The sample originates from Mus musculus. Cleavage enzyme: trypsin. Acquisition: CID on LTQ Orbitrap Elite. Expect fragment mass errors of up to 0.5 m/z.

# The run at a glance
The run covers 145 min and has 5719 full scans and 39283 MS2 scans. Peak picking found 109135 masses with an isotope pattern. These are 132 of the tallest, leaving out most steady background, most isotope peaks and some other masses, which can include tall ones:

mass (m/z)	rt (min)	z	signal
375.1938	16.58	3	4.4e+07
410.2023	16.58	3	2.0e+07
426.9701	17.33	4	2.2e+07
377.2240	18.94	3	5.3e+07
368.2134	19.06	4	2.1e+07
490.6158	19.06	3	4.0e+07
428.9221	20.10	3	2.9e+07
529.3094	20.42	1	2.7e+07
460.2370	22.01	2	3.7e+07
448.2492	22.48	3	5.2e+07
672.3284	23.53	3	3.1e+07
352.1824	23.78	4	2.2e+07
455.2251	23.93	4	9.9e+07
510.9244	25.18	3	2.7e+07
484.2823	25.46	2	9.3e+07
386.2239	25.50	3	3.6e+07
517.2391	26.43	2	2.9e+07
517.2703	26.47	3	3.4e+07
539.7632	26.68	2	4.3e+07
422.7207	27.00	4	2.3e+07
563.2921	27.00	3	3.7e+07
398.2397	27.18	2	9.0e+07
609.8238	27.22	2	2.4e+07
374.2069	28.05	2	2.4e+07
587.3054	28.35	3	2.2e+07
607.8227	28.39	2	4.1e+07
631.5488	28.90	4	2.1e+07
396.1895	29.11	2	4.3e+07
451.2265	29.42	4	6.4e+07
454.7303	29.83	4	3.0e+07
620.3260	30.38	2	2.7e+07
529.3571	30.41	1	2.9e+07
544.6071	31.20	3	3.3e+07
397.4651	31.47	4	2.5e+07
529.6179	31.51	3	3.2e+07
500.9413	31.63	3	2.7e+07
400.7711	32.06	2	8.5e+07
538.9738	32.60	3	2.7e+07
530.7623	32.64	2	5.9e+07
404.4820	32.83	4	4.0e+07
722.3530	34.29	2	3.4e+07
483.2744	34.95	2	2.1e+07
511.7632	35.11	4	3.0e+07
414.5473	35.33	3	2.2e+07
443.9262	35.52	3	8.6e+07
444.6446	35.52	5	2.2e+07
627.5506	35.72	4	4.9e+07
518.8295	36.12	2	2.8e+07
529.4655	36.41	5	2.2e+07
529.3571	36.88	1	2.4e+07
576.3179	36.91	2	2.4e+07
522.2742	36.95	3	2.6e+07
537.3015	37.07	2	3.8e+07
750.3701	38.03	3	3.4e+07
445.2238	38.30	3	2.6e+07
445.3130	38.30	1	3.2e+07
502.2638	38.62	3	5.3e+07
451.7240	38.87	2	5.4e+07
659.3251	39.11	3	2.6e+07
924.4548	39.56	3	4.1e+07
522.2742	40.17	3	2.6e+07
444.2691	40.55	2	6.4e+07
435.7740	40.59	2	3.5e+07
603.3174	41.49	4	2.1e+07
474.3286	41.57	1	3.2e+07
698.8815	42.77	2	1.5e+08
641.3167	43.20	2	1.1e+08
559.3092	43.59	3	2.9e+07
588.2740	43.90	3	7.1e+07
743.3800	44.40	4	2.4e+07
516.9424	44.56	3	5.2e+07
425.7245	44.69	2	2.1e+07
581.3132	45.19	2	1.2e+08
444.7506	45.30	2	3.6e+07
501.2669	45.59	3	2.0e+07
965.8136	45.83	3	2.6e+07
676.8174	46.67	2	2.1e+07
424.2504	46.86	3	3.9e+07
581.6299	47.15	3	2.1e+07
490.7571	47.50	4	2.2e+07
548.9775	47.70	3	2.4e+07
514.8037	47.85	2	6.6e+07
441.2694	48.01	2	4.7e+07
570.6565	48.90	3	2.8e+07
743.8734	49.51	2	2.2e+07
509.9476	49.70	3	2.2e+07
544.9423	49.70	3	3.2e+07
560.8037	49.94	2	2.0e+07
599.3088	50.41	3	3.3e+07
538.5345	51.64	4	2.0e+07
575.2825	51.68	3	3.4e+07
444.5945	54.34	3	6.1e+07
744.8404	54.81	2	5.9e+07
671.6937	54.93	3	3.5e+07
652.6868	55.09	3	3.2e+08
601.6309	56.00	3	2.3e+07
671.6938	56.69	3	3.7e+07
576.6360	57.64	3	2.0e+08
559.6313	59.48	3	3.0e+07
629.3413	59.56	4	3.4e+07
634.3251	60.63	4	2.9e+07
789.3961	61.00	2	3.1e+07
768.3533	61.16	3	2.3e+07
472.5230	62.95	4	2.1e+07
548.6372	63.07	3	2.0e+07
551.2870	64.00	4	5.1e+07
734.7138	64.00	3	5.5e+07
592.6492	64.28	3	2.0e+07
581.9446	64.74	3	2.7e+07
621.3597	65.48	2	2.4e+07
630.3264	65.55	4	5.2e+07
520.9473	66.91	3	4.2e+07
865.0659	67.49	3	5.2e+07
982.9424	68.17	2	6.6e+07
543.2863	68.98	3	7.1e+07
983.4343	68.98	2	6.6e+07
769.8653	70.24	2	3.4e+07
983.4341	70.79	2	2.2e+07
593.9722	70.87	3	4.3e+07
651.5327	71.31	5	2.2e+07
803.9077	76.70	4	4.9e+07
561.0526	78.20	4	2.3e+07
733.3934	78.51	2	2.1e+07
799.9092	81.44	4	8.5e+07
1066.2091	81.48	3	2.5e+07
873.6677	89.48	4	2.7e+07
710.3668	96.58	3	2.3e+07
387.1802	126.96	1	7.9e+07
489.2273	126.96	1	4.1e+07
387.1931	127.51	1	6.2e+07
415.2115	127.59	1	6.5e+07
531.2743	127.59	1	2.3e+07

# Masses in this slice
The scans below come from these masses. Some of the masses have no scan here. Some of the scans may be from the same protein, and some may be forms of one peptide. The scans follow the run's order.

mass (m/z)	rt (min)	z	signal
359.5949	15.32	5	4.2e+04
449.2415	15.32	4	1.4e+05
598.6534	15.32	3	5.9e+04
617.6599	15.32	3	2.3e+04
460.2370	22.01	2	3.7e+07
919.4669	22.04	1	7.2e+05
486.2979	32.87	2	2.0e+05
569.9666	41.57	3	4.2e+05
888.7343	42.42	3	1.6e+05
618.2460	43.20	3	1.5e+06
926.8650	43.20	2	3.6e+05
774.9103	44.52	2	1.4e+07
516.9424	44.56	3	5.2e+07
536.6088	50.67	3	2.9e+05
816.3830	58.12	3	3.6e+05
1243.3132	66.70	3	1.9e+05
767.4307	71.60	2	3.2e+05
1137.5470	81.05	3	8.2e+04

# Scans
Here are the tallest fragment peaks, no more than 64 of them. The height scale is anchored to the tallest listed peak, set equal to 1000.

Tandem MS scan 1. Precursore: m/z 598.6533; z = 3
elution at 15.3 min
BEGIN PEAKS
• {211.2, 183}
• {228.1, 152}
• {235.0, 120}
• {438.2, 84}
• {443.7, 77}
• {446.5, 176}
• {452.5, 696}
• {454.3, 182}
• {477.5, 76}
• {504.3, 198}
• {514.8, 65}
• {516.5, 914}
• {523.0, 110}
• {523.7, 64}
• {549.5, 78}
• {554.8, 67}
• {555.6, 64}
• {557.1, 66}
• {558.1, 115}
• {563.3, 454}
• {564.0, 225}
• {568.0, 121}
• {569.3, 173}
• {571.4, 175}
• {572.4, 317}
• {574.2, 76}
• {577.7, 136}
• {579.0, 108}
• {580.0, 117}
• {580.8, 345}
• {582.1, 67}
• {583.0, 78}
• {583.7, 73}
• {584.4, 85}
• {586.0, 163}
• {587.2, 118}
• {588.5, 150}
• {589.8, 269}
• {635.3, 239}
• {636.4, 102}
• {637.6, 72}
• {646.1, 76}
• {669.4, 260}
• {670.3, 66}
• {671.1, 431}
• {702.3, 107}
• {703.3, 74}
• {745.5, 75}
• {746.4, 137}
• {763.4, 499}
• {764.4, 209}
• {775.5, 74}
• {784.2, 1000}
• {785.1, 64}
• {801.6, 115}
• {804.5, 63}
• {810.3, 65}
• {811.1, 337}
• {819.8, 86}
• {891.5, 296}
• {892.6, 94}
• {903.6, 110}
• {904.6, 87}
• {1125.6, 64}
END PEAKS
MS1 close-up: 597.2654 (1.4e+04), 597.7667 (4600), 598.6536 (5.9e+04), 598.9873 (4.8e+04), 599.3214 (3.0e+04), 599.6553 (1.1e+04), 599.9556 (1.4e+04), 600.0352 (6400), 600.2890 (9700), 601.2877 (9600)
Explained peaks: 211.2 is b2-17; 228.1 is b2; 446.5 is y7^2+; 452.5 is b8^2+; 454.3 is b4; 504.3 is y4; 514.8 is y8^2+; 516.5 is b9^2+; 523.0 is y13^3+; 563.3 is y9^2+; 571.4 is b10-18^2+; 580.8 is b10^2+; 635.3 is y5; 636.4 is y5 iso1; 646.1 is b11^2+; 669.4 is b6; 670.3 is b6 iso1; 671.1 is y11^2+; 702.3 is b12^2+; 763.4 is y6; 764.4 is y6 iso1; 784.2 is y13^2+; 801.6 is b14-18^2+; 891.5 is y7; 892.6 is y7 iso1; 903.6 is b8; 1125.6 is y9
Peptide candidates:
  ARPESKPHKQMLSER | secure, 99%

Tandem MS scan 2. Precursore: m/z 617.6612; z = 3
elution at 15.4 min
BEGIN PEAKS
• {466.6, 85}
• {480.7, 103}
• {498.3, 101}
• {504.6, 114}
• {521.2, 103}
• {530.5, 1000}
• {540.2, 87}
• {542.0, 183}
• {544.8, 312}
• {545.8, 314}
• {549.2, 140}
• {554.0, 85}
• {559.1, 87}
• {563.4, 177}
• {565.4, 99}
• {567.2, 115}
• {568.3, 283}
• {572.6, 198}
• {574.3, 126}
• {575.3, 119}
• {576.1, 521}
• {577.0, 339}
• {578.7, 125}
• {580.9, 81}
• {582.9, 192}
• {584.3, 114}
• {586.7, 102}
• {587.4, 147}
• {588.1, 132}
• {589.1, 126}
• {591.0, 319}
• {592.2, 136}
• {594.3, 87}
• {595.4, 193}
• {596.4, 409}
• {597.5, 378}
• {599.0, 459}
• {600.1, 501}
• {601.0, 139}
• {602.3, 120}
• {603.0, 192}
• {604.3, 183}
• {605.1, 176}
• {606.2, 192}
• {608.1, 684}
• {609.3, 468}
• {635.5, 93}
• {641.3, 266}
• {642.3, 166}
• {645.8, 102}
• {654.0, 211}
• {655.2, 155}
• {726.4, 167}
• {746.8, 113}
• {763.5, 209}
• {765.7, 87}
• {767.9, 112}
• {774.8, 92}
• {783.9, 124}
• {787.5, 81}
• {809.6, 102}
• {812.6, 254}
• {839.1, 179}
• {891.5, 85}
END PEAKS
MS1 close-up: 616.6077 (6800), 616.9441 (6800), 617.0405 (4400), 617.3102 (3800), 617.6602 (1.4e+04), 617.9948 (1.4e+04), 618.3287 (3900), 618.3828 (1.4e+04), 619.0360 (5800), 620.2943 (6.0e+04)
Explained peaks: 544.8 is b9^2+; 563.4 is y9^2+; 635.5 is y5; 726.4 is b6; 763.5 is y6; 783.9 is y13^2+; 839.1 is b14^2+; 891.5 is y7
Peptide candidates:
  (cam)-ARPESKPHKQMLSER | uncertain, 40%
  ARPESK(cam)PHKQMLSER | outside chance, 15%
The doubt is over which residue is modified.

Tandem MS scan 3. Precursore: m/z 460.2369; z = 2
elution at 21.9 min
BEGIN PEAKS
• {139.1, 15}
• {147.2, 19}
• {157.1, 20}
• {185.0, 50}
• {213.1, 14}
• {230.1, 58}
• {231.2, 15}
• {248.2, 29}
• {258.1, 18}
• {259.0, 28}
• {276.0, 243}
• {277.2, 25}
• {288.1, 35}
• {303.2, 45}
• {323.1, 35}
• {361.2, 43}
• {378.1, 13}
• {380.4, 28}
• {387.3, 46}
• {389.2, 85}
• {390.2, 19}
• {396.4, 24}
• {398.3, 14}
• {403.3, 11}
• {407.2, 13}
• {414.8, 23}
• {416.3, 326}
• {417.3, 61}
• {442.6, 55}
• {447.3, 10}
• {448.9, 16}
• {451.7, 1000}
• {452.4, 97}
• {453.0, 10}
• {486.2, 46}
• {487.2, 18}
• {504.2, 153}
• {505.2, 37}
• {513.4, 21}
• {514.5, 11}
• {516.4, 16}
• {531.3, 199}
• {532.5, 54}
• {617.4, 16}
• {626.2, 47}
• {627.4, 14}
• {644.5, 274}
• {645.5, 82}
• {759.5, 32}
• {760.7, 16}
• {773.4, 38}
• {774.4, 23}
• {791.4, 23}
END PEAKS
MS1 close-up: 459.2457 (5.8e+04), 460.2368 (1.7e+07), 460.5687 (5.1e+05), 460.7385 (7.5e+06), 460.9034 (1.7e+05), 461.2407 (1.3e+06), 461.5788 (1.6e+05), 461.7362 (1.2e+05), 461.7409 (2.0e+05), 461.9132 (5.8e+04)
Explained peaks: 248.2 is a2; 276.0 is b2; 303.2 is y2; 361.2 is a3; 380.4 is y6^2+; 389.2 is b3; 390.2 is b3 iso1; 416.3 is y3; 417.3 is y3 iso1; 451.7 is p-18^2+; 486.2 is b4-18; 487.2 is b4-18 iso1; 504.2 is b4; 505.2 is b4 iso1; 513.4 is y4-18; 531.3 is y4; 532.5 is y4 iso1; 644.5 is y5; 645.5 is y5 iso1; 759.5 is y6; 773.4 is b6; 774.4 is b6 iso1
Peptide candidates:
  C(cam)DIDIRK | secure, 99%

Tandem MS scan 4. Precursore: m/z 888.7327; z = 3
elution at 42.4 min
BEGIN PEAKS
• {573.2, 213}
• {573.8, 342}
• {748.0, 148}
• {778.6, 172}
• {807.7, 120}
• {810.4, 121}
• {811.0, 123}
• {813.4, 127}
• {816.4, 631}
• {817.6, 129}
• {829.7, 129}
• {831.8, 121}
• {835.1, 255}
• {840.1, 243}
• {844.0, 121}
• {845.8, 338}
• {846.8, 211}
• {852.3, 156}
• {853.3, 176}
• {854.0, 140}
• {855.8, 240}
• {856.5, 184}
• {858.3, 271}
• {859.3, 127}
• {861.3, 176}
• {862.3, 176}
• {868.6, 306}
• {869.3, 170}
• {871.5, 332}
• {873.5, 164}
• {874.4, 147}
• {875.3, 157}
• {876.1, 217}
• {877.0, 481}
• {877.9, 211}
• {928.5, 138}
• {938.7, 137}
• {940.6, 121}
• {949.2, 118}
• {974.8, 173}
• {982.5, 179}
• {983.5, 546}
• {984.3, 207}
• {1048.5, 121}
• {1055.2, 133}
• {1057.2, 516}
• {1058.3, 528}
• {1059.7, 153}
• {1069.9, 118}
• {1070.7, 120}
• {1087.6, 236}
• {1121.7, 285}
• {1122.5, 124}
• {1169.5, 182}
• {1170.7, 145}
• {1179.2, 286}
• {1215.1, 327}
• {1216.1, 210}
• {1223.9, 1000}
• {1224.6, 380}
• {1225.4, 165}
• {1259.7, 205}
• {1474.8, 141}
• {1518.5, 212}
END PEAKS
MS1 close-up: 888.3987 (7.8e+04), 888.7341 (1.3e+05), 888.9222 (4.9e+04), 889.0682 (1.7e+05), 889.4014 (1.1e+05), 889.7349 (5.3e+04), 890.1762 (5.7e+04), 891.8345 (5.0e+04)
Explained peaks: 573.2 is b9^2+ or y10^2+; 811.0 is y14^2+; 816.4 is b20^3+; 858.3 is b6; 859.3 is b6 iso1; 868.6 is y15^2+; 982.5 is b15^2+; 1057.2 is y18^2+; 1087.6 is b17^2+; 1121.7 is y19^2+; 1179.2 is y20^2+; 1215.1 is b20-18^2+; 1223.9 is b20^2+; 1259.7 is b21^2+
Peptide candidates:
  C(cam)FDKFC(cam)AN(deam)TC(cam)VDC(cam)RKPISADAK | uncertain, 45%
  C(cam)FDKFC(cam)ANTC(cam)VDC(cam)RKPISADAK selected as M+1 | outside chance, 25%
  C(cam)FDKFC(cam)ANTC(cam)VDC(cam)R(cit)KPISADAK | outside chance, 10%

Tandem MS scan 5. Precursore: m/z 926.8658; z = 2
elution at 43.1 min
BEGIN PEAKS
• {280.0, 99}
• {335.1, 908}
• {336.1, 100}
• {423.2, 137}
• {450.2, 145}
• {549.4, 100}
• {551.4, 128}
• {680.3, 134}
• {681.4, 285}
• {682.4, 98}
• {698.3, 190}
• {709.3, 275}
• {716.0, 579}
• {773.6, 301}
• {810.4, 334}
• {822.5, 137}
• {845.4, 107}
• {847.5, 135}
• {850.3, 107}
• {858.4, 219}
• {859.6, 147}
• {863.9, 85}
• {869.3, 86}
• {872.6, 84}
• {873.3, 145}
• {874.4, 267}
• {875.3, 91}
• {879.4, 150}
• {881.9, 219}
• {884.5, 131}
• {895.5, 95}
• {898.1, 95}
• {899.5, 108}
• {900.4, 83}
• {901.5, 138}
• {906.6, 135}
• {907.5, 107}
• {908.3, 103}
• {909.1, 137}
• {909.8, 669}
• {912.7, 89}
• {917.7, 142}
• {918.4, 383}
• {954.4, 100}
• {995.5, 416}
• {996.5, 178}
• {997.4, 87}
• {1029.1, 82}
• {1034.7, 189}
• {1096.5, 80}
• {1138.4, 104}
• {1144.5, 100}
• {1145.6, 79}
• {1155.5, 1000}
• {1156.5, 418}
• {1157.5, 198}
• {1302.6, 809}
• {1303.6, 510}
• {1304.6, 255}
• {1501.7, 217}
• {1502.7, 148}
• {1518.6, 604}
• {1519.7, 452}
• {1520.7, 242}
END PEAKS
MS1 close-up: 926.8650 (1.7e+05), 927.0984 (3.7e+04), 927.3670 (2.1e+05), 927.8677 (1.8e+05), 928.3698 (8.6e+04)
Explained peaks: 335.1 is y2; 423.2 is b3; 450.2 is y3; 549.4 is y4; 551.4 is b4; 680.3 is b5-18; 681.4 is b5-17; 682.4 is b5-17 iso1; 698.3 is b5; 709.3 is y5; 716.0 is y11^2+; 773.6 is y12^2+; 810.4 is y6; 858.4 is b6; 995.5 is y8; 996.5 is y8 iso1; 1144.5 is b9; 1145.6 is b9 iso1; 1155.5 is y9; 1156.5 is y9 iso1; 1302.6 is y10; 1303.6 is y10 iso1; 1501.7 is b12-17; 1502.7 is b12-17 iso1; 1518.6 is b12; 1519.7 is b12 iso1
Peptide candidates:
  C(cam)FDKFC(cam)ANTC(cam)VDC(cam)R | secure, 99%

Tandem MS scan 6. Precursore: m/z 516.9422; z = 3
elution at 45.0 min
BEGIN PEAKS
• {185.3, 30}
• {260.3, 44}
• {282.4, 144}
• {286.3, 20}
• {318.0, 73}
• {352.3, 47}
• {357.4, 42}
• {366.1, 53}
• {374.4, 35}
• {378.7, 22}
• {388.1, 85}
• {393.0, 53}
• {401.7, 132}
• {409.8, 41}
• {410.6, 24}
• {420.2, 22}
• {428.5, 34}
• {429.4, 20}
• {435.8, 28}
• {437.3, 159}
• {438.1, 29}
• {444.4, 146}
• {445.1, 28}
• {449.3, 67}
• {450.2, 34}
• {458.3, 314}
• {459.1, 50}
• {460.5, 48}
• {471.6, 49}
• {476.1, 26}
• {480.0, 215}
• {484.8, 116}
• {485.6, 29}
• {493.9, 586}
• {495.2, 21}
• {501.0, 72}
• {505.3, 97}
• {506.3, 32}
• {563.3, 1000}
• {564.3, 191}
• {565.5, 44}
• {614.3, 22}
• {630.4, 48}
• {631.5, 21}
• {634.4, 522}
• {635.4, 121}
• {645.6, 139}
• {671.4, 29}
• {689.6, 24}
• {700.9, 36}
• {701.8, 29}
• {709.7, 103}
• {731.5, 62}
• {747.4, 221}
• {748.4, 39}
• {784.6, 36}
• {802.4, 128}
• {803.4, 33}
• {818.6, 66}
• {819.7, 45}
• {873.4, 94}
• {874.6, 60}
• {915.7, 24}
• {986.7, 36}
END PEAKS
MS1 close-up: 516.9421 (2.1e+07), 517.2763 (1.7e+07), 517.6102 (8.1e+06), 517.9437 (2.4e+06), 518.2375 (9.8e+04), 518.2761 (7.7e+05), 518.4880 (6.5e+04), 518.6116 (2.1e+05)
Explained peaks: 282.4 is y5^2+; 374.4 is y7^2+; 388.1 is b3; 401.7 is b7^2+; 409.8 is y8^2+; 458.3 is b8^2+; 484.8 is b9-18^2+; 493.9 is b9^2+; 563.3 is y5; 564.3 is y5 iso1; 630.4 is b5; 631.5 is b5 iso1; 634.4 is y6; 635.4 is y6 iso1; 645.6 is y12^2+; 709.7 is y13^2+; 731.5 is b6; 747.4 is y7; 748.4 is y7 iso1; 802.4 is b7; 803.4 is b7 iso1; 818.6 is y8; 819.7 is y8 iso1; 986.7 is b9
Peptide candidates:
  MQKEITALAPSTMK | secure, 99%

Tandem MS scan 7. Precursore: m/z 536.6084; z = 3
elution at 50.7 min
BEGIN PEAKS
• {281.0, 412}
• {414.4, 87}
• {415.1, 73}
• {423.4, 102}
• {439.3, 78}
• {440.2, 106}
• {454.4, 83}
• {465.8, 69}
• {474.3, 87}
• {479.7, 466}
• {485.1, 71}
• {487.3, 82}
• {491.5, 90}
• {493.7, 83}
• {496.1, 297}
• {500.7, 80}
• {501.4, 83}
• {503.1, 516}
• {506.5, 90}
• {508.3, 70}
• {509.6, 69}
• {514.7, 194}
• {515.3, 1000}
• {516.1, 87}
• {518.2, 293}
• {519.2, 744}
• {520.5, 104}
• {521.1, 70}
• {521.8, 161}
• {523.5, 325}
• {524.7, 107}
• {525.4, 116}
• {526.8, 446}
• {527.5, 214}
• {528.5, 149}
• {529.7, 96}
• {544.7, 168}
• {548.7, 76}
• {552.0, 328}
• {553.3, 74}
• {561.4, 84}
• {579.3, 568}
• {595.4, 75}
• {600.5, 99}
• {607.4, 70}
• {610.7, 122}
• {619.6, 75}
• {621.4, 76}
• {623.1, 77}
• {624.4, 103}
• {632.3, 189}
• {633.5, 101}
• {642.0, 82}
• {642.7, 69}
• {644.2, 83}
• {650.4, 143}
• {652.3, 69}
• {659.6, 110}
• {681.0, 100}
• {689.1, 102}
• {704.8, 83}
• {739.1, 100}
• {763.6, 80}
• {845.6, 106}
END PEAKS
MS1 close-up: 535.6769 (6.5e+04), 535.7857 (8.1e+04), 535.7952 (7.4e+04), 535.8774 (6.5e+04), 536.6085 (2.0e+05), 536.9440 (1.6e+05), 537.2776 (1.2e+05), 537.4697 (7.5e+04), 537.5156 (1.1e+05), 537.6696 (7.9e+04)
Explained peaks: none made
Peptide candidates: no confident match

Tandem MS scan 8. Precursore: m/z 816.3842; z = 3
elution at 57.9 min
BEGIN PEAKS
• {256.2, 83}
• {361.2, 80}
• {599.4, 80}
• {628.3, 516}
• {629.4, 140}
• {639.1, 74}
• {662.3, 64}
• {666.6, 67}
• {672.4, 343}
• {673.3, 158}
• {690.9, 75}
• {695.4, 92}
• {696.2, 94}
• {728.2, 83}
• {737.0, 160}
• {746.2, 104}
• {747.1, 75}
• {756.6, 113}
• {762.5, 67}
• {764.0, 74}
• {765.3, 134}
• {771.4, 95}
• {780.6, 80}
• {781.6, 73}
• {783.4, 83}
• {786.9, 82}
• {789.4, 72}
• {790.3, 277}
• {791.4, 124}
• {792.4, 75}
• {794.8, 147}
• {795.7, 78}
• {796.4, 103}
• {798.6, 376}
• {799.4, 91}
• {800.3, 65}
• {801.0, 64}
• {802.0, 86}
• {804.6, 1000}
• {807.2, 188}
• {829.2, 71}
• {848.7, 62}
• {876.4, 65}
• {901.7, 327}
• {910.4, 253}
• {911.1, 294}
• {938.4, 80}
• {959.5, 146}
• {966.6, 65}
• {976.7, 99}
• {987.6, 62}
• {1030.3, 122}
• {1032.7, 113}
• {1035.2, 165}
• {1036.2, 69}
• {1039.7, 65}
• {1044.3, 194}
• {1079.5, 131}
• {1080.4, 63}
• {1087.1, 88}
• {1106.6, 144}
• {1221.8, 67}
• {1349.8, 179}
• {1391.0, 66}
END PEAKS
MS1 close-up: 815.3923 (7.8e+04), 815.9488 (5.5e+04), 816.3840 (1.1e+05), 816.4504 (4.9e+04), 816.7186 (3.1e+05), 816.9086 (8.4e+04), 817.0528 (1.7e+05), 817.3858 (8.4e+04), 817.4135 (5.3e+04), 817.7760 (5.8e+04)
Explained peaks: none made
Peptide candidates: unidentified

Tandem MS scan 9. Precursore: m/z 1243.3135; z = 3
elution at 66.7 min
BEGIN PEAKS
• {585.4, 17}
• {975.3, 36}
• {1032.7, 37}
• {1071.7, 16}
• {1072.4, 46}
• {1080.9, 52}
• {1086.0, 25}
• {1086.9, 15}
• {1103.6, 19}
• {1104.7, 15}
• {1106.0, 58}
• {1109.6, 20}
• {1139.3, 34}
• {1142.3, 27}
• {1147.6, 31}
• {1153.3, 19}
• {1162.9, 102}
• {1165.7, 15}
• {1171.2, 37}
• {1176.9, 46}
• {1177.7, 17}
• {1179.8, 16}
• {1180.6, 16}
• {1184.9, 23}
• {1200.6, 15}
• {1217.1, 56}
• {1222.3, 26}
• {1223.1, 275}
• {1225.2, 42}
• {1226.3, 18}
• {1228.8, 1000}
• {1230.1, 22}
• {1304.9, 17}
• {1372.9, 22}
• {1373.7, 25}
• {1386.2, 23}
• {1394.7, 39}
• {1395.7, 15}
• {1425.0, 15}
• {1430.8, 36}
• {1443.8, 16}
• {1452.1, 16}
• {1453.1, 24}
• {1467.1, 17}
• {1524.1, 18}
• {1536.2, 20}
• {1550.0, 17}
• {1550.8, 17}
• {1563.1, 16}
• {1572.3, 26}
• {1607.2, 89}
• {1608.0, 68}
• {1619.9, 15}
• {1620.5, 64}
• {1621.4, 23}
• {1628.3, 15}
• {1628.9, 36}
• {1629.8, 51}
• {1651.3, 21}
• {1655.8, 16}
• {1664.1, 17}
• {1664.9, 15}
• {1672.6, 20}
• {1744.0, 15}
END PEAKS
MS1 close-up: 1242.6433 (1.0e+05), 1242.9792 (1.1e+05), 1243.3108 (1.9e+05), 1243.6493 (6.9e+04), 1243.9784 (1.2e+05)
Explained peaks: 975.3 is y18^2+; 1032.7 is y19^2+; 1086.0 is y29^3+; 1106.0 is y20^2+; 1223.1 is y11
Peptide candidates:
  VVANSPANADYQERFN(deam)PSVLKDSALSTHKPIEVK selected as M+2 | outside chance, 20%
  VVANSPAN(deam)ADYQERFNPSVLKDSALSTHKPIEVK selected as M+2 | outside chance, 15%
  VVAN(deam)SPANADYQERFNPSVLKDSALSTHKPIEVK selected as M+2 | outside chance, 5%

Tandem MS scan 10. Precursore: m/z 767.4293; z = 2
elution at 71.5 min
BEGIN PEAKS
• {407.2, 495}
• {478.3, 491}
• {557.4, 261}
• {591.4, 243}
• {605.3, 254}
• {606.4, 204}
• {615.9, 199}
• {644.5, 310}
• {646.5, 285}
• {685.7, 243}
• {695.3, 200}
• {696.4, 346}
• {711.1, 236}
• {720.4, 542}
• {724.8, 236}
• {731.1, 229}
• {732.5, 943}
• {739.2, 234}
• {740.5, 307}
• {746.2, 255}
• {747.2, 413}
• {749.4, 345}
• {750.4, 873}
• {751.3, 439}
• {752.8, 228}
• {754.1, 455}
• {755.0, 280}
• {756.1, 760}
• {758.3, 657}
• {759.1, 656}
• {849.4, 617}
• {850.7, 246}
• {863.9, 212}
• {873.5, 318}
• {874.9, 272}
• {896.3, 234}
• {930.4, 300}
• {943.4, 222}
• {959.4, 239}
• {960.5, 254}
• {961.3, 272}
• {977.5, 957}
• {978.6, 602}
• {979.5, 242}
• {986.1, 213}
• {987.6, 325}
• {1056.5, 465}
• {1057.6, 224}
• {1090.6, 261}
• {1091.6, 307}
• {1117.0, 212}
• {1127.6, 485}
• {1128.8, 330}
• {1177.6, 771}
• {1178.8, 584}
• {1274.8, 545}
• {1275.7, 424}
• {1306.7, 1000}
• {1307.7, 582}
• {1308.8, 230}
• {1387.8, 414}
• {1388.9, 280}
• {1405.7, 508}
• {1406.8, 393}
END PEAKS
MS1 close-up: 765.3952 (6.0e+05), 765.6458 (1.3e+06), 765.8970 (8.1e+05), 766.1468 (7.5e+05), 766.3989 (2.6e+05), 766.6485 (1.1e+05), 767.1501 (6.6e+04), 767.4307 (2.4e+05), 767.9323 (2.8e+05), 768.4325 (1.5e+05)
Explained peaks: 407.2 is y3; 478.3 is y4; 557.4 is b5; 591.4 is y5; 720.4 is y6; 758.3 is p-18^2+; 849.4 is y7; 943.4 is b8; 959.4 is y8-18; 960.5 is y8-17; 977.5 is y8; 978.6 is y8 iso1; 1056.5 is b9; 1057.6 is b9 iso1; 1090.6 is y9; 1127.6 is b10; 1128.8 is b10 iso1; 1177.6 is y10; 1178.8 is y10 iso1; 1274.8 is b11; 1275.7 is b11 iso1; 1306.7 is y11; 1307.7 is y11 iso1; 1387.8 is b12; 1388.9 is b12 iso1; 1405.7 is y12; 1406.8 is y12 iso1
Peptide candidates:
  KVESLQEEIAFLK | secure, 99%

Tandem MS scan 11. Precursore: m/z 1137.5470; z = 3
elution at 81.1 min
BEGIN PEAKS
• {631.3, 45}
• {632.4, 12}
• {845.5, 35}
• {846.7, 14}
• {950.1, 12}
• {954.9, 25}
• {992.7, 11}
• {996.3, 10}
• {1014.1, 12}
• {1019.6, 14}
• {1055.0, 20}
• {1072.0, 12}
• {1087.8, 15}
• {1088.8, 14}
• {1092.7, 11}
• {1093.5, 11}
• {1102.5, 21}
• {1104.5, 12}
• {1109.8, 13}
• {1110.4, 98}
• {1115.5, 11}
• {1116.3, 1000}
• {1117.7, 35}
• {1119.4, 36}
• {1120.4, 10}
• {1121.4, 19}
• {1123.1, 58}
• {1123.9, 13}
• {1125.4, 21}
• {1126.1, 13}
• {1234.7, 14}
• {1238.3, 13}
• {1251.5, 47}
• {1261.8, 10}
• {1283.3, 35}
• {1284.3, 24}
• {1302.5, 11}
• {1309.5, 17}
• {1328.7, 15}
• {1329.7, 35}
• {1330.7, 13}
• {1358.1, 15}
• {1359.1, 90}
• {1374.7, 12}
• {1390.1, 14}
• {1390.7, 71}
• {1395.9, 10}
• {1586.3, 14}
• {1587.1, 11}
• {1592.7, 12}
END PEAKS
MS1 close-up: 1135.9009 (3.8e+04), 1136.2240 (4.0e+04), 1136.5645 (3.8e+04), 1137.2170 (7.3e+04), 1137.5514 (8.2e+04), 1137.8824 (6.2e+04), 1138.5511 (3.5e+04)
Explained peaks: 631.3 is y6; 632.4 is y6 iso1; 845.5 is y8; 846.7 is y8 iso1; 954.9 is y17^2+; 1110.4 is y20-18^2+; 1119.4 is y20^2+; 1390.7 is b23^2+
Peptide candidates:
  LQEEM(ox)LQREEAESTLQ(deam)SFRQDVDNASLAR | uncertain, 40%
  LQEEM(ox)LQREEAESTLQSFRQDVDNASLAR selected as M+1 | outside chance, 15%
  LQEEM(ox)LQREEAESTLQSFRQ(deam)DVDNASLAR | outside chance, 15%
  LQEEM(ox)LQREEAESTLQSFRQDVDN(deam)ASLAR | outside chance, 5%

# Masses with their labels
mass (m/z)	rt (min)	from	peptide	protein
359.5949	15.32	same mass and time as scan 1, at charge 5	ARPESKPHKQMLSER	Coq8a
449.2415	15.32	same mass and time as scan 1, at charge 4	ARPESKPHKQMLSER	Coq8a
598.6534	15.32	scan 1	ARPESKPHKQMLSER	Coq8a
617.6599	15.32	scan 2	(cam)-ARPESKPHKQMLSER (only a guess)	Coq8a, if the peptide is right
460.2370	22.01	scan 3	C(cam)DIDIRK	Acta1 (or a close relative)
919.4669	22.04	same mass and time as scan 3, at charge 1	C(cam)DIDIRK	Acta1 (or a close relative)
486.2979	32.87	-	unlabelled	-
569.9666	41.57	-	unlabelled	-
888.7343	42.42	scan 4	C(cam)FDKFC(cam)AN(deam)TC(cam)VDC(cam)RKPISADAK (only a guess)	Fhl1, if the peptide is right
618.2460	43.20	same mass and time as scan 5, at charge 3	C(cam)FDKFC(cam)ANTC(cam)VDC(cam)R	Fhl1
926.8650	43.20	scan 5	C(cam)FDKFC(cam)ANTC(cam)VDC(cam)R	Fhl1
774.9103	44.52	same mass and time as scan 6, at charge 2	MQKEITALAPSTMK	Acta1 (or a close relative)
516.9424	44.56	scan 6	MQKEITALAPSTMK	Acta1 (or a close relative)
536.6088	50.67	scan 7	unlabelled	-
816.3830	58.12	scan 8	unlabelled	-
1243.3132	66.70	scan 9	VVANSPANADYQERFN(deam)PSVLKDSALSTHKPIEVK selected as M+2 (only a guess)	Ldb3 (or a close relative), if the peptide is right
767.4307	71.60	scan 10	KVESLQEEIAFLK	Vim
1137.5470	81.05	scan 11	LQEEM(ox)LQREEAESTLQ(deam)SFRQDVDNASLAR (only a guess)	Vim, if the peptide is right

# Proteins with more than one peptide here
- Scans 3 and 6: 2 peptides of Actin, alpha skeletal muscle (Acta1, P68134). These scans cover residues 287-293 and 315-328 of its 377 residues. Each could also come from a close relative.